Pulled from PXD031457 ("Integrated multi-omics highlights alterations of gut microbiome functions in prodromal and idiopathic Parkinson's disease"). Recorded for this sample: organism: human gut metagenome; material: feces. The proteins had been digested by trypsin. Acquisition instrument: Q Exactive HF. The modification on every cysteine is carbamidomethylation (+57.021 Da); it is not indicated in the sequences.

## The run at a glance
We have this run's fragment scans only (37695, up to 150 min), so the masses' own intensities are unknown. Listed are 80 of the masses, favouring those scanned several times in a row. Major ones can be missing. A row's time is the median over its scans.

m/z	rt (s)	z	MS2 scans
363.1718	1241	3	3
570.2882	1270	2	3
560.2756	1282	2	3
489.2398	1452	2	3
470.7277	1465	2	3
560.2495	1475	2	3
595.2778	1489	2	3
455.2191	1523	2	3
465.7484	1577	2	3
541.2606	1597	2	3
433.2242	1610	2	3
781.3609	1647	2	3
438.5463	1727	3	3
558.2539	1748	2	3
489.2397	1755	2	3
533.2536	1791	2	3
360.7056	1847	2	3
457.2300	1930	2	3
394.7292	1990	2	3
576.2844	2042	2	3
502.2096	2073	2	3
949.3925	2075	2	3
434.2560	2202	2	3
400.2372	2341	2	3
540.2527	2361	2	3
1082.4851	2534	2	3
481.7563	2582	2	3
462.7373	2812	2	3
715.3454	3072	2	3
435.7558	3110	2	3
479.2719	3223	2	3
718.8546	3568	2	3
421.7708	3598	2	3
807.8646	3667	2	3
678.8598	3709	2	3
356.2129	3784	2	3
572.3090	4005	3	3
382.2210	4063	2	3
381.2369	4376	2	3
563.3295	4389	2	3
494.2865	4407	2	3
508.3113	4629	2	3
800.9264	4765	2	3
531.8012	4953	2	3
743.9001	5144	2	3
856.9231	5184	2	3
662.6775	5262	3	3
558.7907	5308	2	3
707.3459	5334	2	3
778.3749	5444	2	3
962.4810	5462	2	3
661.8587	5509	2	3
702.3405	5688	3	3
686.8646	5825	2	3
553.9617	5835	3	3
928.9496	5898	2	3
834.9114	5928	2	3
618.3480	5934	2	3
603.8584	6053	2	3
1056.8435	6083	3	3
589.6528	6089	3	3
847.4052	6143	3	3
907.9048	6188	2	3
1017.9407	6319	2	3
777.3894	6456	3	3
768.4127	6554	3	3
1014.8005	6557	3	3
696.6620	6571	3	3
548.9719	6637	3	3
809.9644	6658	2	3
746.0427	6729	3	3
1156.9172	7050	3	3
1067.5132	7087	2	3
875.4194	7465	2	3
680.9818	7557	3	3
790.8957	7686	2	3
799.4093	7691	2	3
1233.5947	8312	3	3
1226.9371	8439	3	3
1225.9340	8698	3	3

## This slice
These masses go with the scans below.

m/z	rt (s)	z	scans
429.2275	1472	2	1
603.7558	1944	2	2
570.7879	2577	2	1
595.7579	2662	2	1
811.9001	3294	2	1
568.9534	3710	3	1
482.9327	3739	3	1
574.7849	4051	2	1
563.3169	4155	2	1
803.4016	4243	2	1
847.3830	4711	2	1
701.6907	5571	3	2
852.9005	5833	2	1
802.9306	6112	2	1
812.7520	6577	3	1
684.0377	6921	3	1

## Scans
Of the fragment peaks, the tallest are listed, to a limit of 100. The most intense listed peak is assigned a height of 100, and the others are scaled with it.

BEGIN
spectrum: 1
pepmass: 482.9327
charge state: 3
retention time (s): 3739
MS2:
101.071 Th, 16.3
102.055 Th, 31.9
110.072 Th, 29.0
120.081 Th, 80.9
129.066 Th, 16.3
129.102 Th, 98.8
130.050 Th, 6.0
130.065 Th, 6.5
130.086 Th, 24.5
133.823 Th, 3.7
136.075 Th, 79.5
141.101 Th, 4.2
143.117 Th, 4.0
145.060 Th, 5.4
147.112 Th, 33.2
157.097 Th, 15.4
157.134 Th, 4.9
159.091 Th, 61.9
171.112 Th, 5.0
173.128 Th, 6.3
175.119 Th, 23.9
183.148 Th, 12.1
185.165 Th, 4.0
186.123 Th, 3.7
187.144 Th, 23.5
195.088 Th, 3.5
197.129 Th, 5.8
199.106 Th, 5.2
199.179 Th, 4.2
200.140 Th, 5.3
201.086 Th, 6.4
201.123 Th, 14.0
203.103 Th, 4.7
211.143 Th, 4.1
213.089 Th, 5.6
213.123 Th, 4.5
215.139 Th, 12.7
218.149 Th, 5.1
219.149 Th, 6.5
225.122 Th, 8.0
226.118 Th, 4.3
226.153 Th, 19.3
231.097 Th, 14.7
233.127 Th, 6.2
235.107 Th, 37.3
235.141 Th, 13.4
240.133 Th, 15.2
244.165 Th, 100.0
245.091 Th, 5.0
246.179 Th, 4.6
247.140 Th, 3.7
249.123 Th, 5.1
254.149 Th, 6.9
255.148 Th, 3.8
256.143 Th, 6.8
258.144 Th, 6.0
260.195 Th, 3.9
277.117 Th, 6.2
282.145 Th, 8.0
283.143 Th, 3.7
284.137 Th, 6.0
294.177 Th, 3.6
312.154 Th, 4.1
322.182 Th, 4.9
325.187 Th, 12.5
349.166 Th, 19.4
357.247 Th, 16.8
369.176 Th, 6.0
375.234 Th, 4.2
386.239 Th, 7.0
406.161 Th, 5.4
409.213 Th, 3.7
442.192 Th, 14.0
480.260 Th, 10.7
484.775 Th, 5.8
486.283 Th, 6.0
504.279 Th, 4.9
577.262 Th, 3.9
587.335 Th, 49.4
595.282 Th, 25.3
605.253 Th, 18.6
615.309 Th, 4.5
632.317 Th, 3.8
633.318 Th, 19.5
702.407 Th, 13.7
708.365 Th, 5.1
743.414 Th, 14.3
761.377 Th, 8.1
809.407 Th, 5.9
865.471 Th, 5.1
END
Proposed peptides: {"KVFEEAGVTELPK": "99%"}
Fragment annotation: 147.11 = y1, 244.17 = y2, 357.25 = y3, 486.28 = y4, 587.34 = y5, 294.18 = y5^2, 743.41 = y7, 375.23 = b3, 504.28 = b4, 633.32 = b5, 761.38 = b7, 129.10 = y1-H2O, 130.09 = y1-NH3, 226.15 = y2-H2O, 211.14 = b2-NH3, 615.31 = b5-H2O, 240.13 = internal GVT-H2O, 258.14 = internal GVT, 102.06 = immonium E, 120.08 = immonium F

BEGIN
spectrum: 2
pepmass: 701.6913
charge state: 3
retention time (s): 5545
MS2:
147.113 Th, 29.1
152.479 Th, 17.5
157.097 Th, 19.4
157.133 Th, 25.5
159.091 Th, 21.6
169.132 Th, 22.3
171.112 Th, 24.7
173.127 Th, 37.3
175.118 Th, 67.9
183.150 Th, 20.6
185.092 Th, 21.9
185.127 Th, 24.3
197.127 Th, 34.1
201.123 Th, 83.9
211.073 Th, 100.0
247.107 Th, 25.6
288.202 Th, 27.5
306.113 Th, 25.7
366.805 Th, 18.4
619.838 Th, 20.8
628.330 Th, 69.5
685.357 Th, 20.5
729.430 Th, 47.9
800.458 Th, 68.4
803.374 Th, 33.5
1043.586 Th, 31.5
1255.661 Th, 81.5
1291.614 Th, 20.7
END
Proposed peptides: {"ASM(+15.99)LAIMNPDDKAGLEAALR": "85%", "ASMLAIM(+15.99)NPDDKAGLEAALR": "5%"}
Fragment annotation for the first candidate: 175.12 = y1, 288.20 = y2, 729.43 = y7, 800.46 = y8, 1043.59 = y10, 1255.66 = y12, 628.33 = y12^2, 685.36 = y13^2, 306.11 = b3, 157.13 = internal LA-CO, 171.11 = internal GL, 185.13 = internal LA

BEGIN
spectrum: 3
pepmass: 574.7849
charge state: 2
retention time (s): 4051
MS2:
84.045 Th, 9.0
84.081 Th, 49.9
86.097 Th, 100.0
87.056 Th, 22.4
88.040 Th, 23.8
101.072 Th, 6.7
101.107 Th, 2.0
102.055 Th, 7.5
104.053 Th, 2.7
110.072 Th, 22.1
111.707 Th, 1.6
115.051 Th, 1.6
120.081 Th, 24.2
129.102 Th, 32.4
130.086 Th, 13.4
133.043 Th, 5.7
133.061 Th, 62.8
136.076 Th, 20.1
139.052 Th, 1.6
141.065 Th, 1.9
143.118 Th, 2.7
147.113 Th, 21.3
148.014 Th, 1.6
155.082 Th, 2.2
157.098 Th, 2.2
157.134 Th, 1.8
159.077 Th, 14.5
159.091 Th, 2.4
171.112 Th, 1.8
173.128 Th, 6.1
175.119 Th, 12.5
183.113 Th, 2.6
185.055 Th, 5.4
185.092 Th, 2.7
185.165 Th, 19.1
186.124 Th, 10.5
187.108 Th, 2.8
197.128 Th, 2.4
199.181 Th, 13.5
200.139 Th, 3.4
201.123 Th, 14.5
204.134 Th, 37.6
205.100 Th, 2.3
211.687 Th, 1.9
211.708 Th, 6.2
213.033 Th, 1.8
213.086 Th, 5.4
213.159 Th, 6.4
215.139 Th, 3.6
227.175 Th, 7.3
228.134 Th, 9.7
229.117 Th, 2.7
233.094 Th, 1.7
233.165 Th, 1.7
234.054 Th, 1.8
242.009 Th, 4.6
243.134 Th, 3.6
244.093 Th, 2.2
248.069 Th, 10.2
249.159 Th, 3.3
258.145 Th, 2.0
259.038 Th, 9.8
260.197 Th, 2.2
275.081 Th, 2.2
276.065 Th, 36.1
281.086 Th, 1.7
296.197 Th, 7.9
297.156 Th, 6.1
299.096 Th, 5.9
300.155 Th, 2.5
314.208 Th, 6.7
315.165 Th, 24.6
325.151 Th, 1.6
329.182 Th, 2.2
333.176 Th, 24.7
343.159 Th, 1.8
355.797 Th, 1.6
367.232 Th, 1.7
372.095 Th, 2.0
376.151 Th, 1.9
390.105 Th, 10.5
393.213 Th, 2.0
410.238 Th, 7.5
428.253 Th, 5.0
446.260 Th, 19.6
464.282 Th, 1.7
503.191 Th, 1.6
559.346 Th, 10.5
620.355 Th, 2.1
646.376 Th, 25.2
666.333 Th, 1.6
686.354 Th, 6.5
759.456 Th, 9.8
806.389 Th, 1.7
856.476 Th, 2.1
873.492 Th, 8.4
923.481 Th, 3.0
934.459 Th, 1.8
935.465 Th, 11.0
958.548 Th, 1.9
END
Proposed peptides: {"DCNLSLLEGK": "99%"}
Fragment annotation: 147.11 = y1, 204.13 = y2, 333.18 = y3, 446.26 = y4, 559.35 = y5, 646.38 = y6, 759.46 = y7, 276.07 = b2, 390.11 = b3, 503.19 = b4, 129.10 = y1-H2O, 130.09 = y1-NH3, 186.12 = y2-H2O, 187.11 = y2-NH3, 315.17 = y3-H2O, 428.25 = y4-H2O, 856.48 = y8-NH3, 372.10 = b3-H2O, 88.04 = a1, 248.07 = a2, 173.13 = internal LS-CO, 183.11 = internal LS-H2O, 199.18 = internal LL-CO, 200.14 = internal NL-CO, 201.12 = internal LS, 215.14 = internal LE-CO, 227.18 = internal LL, 228.13 = internal NL, 243.13 = internal LE, 275.08 = internal CN, 296.20 = internal LSL-H2O, 300.16 = internal LEG, 314.21 = internal LSL, 84.05 = immonium E-H2O, 84.08 = immonium K-NH3, 86.10 = immonium L/I, 87.06 = immonium N, 101.11 = immonium K, 102.06 = immonium E, 133.04 = immonium C(cam)

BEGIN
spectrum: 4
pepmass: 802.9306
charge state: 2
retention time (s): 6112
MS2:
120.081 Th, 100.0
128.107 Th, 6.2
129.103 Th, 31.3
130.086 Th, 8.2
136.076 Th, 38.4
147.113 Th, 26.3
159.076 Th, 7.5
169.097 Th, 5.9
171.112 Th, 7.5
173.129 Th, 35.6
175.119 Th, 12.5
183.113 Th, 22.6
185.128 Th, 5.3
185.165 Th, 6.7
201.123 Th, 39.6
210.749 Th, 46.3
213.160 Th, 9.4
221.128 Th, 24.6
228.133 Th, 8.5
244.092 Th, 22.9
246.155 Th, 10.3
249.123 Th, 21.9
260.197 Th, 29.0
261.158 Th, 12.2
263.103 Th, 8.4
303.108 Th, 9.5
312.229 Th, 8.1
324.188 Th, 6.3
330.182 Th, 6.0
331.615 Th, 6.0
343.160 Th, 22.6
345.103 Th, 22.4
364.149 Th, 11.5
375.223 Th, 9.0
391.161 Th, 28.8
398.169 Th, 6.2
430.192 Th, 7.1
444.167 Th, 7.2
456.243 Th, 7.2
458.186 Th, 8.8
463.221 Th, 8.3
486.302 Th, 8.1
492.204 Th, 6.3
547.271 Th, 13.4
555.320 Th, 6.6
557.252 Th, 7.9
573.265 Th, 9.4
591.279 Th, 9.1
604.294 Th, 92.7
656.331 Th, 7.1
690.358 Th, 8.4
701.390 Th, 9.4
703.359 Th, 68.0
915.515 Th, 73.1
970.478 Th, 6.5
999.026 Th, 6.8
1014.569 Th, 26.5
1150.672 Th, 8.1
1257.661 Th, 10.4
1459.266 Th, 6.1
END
Proposed peptides: {"VTFDQVLVVGGDDLK": "99%"}
Fragment annotation: 147.11 = y1, 260.20 = y2, 375.22 = y3, 547.27 = y5, 604.29 = y6, 703.36 = y7, 915.52 = y9, 1014.57 = y10, 1257.66 = y12, 201.12 = b2, 463.22 = b4, 591.28 = b5, 129.10 = y1-H2O, 130.09 = y1-NH3, 183.11 = b2-H2O, 330.18 = b3-H2O, 573.27 = b5-H2O, 173.13 = a2, 185.17 = internal VL-CO, 213.16 = internal VL, 221.13 = internal TF-CO, 228.13 = internal QV, 244.09 = internal DQ, 249.12 = internal TF, 263.10 = internal FD, 312.23 = internal VLV, 343.16 = internal DQV, 345.10 = internal GGDD, 364.15 = internal TFD, 391.16 = internal FDQ, 456.24 = internal DQVL, 120.08 = immonium F

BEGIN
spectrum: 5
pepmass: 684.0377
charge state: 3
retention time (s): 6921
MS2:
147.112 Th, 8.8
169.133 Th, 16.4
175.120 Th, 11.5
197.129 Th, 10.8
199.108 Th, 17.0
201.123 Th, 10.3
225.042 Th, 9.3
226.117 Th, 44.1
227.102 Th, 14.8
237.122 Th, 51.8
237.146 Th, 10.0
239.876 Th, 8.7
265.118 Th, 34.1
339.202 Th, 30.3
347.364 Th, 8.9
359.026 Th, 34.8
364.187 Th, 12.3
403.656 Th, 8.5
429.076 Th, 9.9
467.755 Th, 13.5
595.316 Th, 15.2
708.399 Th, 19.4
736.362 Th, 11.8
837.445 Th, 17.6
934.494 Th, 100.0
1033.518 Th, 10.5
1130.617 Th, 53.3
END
Proposed peptides: {"TYVFPQLAPVPELSYAVR": "99%"}
Fragment annotation: 175.12 = y1, 595.32 = y5, 708.40 = y6, 837.45 = y7, 934.49 = y8, 467.76 = y8^2, 1130.62 = y10, 265.12 = b2, 364.19 = b3, 736.36 = b6, 237.12 = a2, 169.13 = internal PV-CO, 197.13 = internal PV, 199.11 = internal PE-CO, 201.12 = internal LS, 226.12 = internal PQ, 227.10 = internal PE, 339.20 = internal PQL

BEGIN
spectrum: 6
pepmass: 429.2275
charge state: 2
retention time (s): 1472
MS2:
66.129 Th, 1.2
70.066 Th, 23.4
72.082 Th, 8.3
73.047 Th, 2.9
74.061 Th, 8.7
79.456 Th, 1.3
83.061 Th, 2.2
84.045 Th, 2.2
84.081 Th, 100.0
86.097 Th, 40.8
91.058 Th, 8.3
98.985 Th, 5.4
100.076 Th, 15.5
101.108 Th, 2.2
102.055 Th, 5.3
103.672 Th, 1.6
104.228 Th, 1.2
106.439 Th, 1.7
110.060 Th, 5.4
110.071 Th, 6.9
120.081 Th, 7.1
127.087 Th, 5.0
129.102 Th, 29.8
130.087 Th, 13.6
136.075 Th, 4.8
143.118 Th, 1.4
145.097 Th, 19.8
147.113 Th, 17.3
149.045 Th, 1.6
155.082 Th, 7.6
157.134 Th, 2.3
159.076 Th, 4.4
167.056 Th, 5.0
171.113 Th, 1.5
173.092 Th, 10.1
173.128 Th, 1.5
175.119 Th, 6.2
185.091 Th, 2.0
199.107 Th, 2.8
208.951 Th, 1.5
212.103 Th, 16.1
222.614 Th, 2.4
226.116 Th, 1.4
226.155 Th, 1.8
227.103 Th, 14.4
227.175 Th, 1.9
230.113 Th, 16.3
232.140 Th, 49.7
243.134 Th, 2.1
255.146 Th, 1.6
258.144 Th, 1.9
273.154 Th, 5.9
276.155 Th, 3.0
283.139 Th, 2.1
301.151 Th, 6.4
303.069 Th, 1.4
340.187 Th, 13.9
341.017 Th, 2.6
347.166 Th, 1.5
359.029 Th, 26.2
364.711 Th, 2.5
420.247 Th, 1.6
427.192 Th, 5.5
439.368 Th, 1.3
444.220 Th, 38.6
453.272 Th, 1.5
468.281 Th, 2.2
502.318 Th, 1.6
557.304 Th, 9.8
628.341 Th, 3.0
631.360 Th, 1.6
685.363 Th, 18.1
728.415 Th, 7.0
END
Proposed peptides: {"ATGALPDGR": "99%"}
Fragment annotation: 175.12 = y1, 232.14 = y2, 347.17 = y3, 444.22 = y4, 222.61 = y4^2, 557.30 = y5, 628.34 = y6, 685.36 = y7, 173.09 = b2, 230.11 = b3, 301.15 = b4, 427.19 = y4-NH3, 155.08 = b2-H2O, 212.10 = b3-H2O, 283.14 = b4-H2O, 145.10 = a2, 273.15 = a4, 159.08 = internal TG, 70.07 = immonium P, 74.06 = immonium T, 86.10 = immonium L/I

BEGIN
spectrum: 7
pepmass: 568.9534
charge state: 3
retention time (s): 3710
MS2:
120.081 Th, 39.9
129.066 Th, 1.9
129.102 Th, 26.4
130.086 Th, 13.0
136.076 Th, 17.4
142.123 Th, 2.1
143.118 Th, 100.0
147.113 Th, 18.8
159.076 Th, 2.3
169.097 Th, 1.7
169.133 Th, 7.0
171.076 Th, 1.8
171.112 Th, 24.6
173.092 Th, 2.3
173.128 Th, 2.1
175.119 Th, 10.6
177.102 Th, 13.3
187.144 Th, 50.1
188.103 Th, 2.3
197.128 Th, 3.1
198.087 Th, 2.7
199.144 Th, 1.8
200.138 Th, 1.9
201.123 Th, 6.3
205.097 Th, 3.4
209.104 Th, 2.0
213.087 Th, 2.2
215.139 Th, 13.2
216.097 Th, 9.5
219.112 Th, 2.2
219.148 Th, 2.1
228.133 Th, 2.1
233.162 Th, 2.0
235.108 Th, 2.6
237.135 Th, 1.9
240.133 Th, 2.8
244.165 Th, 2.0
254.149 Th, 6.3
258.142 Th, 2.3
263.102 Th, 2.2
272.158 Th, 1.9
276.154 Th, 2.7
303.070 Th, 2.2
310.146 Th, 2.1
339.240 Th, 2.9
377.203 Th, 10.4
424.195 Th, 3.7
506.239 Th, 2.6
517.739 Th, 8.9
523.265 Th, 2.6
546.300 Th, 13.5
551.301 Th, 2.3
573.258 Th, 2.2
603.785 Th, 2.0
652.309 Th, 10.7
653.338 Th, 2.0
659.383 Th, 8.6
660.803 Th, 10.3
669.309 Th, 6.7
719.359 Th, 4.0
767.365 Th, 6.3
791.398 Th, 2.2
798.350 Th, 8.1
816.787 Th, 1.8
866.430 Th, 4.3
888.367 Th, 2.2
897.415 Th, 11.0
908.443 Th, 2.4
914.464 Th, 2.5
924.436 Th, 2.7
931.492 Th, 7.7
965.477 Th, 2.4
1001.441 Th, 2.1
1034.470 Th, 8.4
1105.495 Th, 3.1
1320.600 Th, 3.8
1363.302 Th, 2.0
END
Proposed peptides: {"GITINSAHIEYETEK": "99%"}
Fragment annotation: 147.11 = y1, 276.15 = y2, 377.20 = y3, 506.24 = y4, 669.31 = y5, 798.35 = y6, 603.79 = y10^2, 1320.60 = y11, 660.80 = y11^2, 171.11 = b2, 272.16 = b3, 129.10 = y1-H2O, 130.09 = y1-NH3, 258.14 = y2-H2O, 254.15 = b3-H2O, 143.12 = a2, 244.17 = a3, 136.08 = immonium Y

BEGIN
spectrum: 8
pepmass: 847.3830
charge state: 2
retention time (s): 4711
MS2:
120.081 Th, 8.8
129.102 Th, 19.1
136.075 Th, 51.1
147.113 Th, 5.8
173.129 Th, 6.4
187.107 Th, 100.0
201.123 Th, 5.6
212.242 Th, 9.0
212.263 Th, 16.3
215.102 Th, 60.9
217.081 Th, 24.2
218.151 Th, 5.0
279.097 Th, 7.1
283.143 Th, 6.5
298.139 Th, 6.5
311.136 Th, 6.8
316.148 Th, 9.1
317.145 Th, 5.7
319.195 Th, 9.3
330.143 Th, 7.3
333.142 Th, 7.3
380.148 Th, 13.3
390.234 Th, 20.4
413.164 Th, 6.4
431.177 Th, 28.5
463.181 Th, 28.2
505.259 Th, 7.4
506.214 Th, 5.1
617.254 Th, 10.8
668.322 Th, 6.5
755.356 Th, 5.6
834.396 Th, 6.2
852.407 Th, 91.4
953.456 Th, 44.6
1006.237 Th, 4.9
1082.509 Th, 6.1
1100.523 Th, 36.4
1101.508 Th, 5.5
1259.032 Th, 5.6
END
Proposed peptides: {"DVTDYFTPSYDATAK": "99%"}
Fragment annotation: 147.11 = y1, 218.15 = y2, 319.20 = y3, 390.23 = y4, 505.26 = y5, 668.32 = y6, 755.36 = y7, 852.41 = y8, 953.46 = y9, 1100.52 = y10, 215.10 = b2, 316.15 = b3, 431.18 = b4, 129.10 = y1-H2O, 201.12 = y2-NH3, 834.40 = y8-H2O, 1082.51 = y10-H2O, 298.14 = b3-H2O, 413.16 = b4-H2O, 187.11 = a2, 217.08 = internal TD, 279.10 = internal DY, 283.14 = internal YF-CO, 311.14 = internal YF, 463.18 = internal PSYD, 120.08 = immonium F, 136.08 = immonium Y

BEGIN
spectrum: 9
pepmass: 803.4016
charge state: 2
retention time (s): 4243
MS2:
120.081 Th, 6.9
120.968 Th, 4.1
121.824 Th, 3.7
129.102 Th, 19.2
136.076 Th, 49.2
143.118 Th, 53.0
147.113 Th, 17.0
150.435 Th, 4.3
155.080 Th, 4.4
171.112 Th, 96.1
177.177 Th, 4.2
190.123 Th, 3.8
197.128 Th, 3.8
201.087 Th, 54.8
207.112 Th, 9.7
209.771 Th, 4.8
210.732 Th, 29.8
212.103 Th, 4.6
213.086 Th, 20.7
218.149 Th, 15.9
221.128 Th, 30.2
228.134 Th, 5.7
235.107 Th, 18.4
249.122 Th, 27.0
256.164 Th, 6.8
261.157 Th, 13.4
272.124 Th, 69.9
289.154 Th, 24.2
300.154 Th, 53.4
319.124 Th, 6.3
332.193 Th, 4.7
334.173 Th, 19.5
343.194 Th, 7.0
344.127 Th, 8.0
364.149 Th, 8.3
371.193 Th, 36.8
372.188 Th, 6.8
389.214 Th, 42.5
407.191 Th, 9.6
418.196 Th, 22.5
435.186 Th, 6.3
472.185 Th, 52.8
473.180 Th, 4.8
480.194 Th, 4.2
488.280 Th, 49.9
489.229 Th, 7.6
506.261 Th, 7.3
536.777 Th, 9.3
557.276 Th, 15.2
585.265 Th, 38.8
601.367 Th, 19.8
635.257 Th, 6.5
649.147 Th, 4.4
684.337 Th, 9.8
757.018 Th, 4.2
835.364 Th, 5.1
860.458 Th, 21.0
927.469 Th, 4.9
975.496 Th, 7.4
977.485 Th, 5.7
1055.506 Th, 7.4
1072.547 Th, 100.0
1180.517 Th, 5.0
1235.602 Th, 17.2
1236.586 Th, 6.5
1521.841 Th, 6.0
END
Proposed peptides: {"VAEAYPDMQIVGNAK": "99%"}
Fragment annotation: 147.11 = y1, 218.15 = y2, 332.19 = y3, 389.21 = y4, 488.28 = y5, 601.37 = y6, 860.46 = y8, 975.50 = y9, 1072.55 = y10, 536.78 = y10^2, 1235.60 = y11, 171.11 = b2, 300.15 = b3, 371.19 = b4, 129.10 = y1-H2O, 372.19 = y4-NH3, 1055.51 = y10-NH3, 143.12 = a2, 201.09 = internal AE, 207.11 = internal AY-CO, 213.09 = internal PD, 235.11 = internal AY, 272.12 = internal AEA, 344.13 = internal PDM, 364.15 = internal EAY, 435.19 = internal AEAY, 472.19 = internal PDMQ, 684.34 = internal PDMQIV, 136.08 = immonium Y

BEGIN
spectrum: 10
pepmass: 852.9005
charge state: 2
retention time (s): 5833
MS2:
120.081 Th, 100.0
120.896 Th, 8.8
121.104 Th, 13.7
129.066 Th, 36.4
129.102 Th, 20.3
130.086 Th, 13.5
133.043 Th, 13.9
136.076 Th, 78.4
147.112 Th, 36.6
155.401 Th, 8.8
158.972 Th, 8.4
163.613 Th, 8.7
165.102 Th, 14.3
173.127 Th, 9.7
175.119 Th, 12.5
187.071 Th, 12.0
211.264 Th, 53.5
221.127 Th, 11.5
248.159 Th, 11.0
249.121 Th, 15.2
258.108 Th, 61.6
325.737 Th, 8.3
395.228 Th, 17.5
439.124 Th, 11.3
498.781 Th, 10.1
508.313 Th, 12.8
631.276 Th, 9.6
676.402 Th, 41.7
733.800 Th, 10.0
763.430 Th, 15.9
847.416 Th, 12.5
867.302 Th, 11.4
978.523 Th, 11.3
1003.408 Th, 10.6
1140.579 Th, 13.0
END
Proposed peptides: {"AGEFCYDVSPAIFTK": "99%"}
Fragment annotation: 147.11 = y1, 248.16 = y2, 395.23 = y3, 508.31 = y4, 676.40 = y6, 763.43 = y7, 1140.58 = y10, 129.07 = b2, 258.11 = b3, 129.10 = y1-H2O, 130.09 = y1-NH3, 187.07 = internal GE, 221.13 = internal FT-CO, 249.12 = internal FT, 439.12 = internal CYD, 120.08 = immonium F, 133.04 = immonium C(cam), 136.08 = immonium Y

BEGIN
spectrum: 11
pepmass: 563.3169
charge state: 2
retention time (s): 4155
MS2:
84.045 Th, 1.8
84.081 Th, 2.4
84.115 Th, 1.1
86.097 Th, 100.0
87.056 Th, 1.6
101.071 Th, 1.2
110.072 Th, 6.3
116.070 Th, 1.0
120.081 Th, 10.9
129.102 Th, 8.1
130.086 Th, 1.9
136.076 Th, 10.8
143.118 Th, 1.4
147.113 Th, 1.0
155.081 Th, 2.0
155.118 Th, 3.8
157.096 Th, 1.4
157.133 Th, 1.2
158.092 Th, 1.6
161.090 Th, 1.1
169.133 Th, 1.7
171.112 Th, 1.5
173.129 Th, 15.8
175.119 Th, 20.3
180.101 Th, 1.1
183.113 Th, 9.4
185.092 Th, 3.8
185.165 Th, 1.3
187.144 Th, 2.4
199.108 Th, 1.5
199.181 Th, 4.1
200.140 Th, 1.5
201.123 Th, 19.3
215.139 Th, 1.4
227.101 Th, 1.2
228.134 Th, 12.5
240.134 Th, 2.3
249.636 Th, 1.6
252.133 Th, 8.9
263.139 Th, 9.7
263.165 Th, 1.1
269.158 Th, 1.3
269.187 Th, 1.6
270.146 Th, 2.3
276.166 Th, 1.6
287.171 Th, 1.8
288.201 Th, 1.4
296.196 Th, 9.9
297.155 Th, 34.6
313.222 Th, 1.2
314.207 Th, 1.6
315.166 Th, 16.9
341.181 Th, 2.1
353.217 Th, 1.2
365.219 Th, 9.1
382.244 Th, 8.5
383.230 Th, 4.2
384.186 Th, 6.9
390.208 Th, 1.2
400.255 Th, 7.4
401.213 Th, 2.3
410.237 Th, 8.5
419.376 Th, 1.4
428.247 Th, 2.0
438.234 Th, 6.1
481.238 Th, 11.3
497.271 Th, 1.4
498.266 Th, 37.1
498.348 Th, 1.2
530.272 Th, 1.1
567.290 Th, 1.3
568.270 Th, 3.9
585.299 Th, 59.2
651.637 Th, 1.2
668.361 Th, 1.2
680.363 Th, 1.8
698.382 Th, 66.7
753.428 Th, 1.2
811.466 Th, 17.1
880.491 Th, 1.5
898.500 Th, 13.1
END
Proposed peptides: {"GGLSIISPPER": "99%"}
Fragment annotation: 175.12 = y1, 401.21 = y3, 498.27 = y4, 585.30 = y5, 698.38 = y6, 811.47 = y7, 898.50 = y8, 228.13 = b3, 315.17 = b4, 428.25 = b5, 158.09 = y1-NH3, 384.19 = y3-NH3, 481.24 = y4-NH3, 567.29 = y5-H2O, 568.27 = y5-NH3, 341.18 = y6-NH3^2, 880.49 = y8-H2O, 297.16 = b4-H2O, 410.24 = b5-H2O, 87.06 = a2, 200.14 = a3, 287.17 = a4, 400.26 = a5, 143.12 = internal GL-CO, 157.10 = internal SP-CO, 171.11 = internal GL, 173.13 = internal LS-CO, 183.11 = internal LS-H2O, 185.09 = internal SP, 199.11 = internal PE-CO, 201.12 = internal LS, 227.10 = internal PE, 296.20 = internal LSI-H2O, 314.21 = internal LSI, 84.05 = immonium E-H2O, 86.10 = immonium L/I

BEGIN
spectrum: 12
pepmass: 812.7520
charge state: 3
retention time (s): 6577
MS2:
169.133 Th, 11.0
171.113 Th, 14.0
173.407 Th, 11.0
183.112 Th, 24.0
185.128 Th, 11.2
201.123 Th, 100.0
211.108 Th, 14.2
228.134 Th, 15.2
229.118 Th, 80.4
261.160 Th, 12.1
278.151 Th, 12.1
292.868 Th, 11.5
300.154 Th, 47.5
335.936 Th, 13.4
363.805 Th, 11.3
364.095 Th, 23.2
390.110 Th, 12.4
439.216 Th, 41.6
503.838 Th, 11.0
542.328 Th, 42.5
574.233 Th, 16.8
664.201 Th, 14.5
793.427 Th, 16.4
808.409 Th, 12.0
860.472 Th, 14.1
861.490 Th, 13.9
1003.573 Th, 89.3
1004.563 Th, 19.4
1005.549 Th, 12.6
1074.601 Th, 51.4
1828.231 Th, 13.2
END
Proposed peptides: {"EVLDAFIACNDLAPLHNPANLK with an M+1 precursor": "60%"}
Fragment annotation: 542.33 = y5, 793.43 = y7, 1003.57 = y9, 1074.60 = y10, 229.12 = b2, 211.11 = b2-H2O, 439.22 = b4-H2O, 201.12 = a2, 185.13 = internal IA, 228.13 = internal NL, 261.16 = internal FI, 300.15 = internal LDA

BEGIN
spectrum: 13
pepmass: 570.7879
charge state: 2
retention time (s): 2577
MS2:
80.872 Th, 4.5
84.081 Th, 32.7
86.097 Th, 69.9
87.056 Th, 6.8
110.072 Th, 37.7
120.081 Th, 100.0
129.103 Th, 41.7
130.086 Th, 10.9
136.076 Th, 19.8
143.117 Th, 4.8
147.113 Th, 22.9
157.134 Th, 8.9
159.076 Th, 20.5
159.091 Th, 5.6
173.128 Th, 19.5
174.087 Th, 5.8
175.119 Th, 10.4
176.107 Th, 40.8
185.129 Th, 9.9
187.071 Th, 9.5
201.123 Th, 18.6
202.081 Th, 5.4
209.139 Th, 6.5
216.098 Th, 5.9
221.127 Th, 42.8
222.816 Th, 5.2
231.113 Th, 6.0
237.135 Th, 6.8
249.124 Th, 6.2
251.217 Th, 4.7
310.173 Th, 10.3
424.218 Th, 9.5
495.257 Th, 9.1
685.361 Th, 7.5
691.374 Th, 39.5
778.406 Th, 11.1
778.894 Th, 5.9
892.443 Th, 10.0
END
Proposed peptides: {"FTNSPVANYK": "99%"}
Fragment annotation: 147.11 = y1, 310.17 = y2, 424.22 = y3, 495.26 = y4, 691.37 = y6, 778.41 = y7, 892.44 = y8, 249.12 = b2, 129.10 = y1-H2O, 130.09 = y1-NH3, 231.11 = b2-H2O, 221.13 = a2, 174.09 = internal NS-CO, 202.08 = internal NS, 216.10 = internal TN, 84.08 = immonium K-NH3, 87.06 = immonium N, 120.08 = immonium F, 136.08 = immonium Y

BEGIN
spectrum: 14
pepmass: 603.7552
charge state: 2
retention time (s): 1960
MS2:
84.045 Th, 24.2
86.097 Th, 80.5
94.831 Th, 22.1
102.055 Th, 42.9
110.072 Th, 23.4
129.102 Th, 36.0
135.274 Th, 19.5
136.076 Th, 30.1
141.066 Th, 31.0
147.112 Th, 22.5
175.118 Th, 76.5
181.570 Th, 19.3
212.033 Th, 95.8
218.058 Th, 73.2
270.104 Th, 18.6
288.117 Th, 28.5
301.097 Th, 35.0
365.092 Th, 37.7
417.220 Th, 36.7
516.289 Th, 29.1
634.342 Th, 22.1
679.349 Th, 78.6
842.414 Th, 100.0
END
Proposed peptides: {"CGM(+15.99)YYVNQR": "99%"}
Fragment annotation: 175.12 = y1, 417.22 = y3, 516.29 = y4, 679.35 = y5, 842.41 = y6, 218.06 = b2, 365.09 = b3, 301.10 = b3-CH4SO, 84.05 = immonium Q-NH3, 136.08 = immonium Y

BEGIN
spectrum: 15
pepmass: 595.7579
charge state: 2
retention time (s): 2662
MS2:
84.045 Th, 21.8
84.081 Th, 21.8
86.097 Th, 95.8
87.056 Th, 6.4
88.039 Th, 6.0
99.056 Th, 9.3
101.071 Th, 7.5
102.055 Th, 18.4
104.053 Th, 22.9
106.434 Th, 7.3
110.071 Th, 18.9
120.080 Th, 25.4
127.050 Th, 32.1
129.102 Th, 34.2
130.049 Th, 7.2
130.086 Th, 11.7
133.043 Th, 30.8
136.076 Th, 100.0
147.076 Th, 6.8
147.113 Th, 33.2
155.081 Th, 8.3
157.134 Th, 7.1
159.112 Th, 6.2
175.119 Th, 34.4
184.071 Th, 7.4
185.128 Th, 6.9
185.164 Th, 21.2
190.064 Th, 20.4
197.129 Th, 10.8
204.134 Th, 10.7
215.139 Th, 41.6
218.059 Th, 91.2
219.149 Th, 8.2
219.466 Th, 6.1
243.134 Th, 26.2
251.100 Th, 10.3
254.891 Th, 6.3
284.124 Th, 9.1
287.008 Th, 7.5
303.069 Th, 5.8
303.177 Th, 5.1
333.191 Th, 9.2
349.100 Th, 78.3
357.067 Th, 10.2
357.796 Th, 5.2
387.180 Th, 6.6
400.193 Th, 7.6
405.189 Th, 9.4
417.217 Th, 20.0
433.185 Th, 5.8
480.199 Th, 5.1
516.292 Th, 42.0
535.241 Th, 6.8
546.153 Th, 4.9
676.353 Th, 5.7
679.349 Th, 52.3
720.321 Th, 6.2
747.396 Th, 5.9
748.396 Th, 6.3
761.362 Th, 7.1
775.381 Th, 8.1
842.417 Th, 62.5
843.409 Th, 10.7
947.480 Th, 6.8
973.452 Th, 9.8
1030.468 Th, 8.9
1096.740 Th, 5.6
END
Relative to scan 14, the neutral mass is about 15.99 Da lighter. Shared peaks include that scan's b2, y1, y3, y4, y5 and y6. Shifted by that mass: scan 14's b3 to 349.10.
Proposed peptides: {"CGMYYVNQR": "99%"}
Fragment annotation: 175.12 = y1, 303.18 = y2, 417.22 = y3, 516.29 = y4, 679.35 = y5, 842.42 = y6, 973.45 = y7, 1030.47 = y8, 218.06 = b2, 349.10 = b3, 400.19 = y3-NH3, 133.04 = a1, 190.06 = a2, 84.05 = immonium Q-NH3, 87.06 = immonium N, 101.07 = immonium Q, 104.05 = immonium M, 136.08 = immonium Y

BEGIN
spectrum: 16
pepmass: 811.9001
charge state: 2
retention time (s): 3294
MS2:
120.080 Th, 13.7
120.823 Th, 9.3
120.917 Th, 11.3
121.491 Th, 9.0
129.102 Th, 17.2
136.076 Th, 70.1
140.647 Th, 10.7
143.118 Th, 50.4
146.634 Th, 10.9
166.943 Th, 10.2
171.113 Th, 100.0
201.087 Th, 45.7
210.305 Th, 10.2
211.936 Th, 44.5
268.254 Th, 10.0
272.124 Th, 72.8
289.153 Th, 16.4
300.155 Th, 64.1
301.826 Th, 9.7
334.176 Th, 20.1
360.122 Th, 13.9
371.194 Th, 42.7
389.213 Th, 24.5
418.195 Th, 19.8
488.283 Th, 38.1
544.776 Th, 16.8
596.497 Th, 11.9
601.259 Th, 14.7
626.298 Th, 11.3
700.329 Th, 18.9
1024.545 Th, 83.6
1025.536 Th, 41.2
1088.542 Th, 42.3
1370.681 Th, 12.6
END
Proposed peptides: {"VAEAYPDM(+15.99)QIVGNAK with an M+1 precursor": "85%"}
Fragment annotation: 389.21 = y4, 488.28 = y5, 1088.54 = y10, 544.78 = y10^2, 626.30 = y11^2, 171.11 = b2, 300.16 = b3, 371.19 = b4, 129.10 = y1-H2O, 1024.55 = y10-CH4SO, 143.12 = a2, 201.09 = internal AE, 272.12 = internal AEA, 360.12 = internal PDM(+15.99), 700.33 = internal PDM(+15.99)QIV, 136.08 = immonium Y

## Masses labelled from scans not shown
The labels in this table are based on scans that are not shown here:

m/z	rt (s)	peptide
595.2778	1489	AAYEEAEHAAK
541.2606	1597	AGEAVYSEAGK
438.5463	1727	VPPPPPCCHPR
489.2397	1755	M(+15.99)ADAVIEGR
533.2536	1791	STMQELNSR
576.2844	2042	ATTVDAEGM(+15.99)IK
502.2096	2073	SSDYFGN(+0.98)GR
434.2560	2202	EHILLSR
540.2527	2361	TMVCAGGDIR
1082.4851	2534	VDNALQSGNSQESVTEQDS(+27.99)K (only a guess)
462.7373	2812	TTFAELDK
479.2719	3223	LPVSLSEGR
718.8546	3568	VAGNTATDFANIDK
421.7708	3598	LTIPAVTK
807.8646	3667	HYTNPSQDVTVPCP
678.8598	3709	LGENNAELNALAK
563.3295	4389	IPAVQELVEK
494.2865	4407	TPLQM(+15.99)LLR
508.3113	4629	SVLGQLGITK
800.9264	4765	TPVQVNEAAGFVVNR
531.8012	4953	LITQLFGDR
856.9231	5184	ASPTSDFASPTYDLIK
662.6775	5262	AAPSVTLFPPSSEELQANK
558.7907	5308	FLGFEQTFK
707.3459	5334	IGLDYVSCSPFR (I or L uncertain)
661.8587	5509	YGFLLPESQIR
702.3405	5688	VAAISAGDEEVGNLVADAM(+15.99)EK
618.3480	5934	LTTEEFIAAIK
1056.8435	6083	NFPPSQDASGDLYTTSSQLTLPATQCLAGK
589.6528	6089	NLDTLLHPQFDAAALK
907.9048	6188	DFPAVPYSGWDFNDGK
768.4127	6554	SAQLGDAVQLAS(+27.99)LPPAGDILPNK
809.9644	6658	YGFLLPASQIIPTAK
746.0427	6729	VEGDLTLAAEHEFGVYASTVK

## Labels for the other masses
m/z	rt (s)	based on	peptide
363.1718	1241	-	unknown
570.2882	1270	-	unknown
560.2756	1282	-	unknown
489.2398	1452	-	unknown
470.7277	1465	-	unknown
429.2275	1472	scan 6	ATGALPDGR
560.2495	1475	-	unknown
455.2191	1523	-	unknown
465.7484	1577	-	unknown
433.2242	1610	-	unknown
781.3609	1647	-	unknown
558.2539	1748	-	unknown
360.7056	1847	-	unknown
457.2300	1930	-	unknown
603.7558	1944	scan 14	CGM(+15.99)YYVNQR
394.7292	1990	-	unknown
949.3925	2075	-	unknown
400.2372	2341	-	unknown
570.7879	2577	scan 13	FTNSPVANYK
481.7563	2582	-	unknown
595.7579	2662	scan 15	CGMYYVNQR
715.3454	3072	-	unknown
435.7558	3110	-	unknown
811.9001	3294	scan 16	VAEAYPDM(+15.99)QIVGNAK with an M+1 precursor
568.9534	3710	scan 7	GITINSAHIEYETEK
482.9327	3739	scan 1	KVFEEAGVTELPK
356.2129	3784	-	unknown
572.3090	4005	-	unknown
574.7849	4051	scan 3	DCNLSLLEGK
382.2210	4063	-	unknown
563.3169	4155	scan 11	GGLSIISPPER
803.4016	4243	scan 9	VAEAYPDMQIVGNAK
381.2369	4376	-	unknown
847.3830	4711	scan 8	DVTDYFTPSYDATAK
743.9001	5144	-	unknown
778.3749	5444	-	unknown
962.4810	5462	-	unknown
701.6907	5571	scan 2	ASM(+15.99)LAIMNPDDKAGLEAALR (site uncertain)
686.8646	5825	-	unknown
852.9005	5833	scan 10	AGEFCYDVSPAIFTK
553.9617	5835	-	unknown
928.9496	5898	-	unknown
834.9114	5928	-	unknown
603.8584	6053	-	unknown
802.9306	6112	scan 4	VTFDQVLVVGGDDLK
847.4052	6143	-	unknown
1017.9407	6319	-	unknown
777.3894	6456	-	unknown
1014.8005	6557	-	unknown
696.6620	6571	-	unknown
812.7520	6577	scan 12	EVLDAFIACNDLAPLHNPANLK with an M+1 precursor (uncertain)
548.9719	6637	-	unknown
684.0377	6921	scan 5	TYVFPQLAPVPELSYAVR
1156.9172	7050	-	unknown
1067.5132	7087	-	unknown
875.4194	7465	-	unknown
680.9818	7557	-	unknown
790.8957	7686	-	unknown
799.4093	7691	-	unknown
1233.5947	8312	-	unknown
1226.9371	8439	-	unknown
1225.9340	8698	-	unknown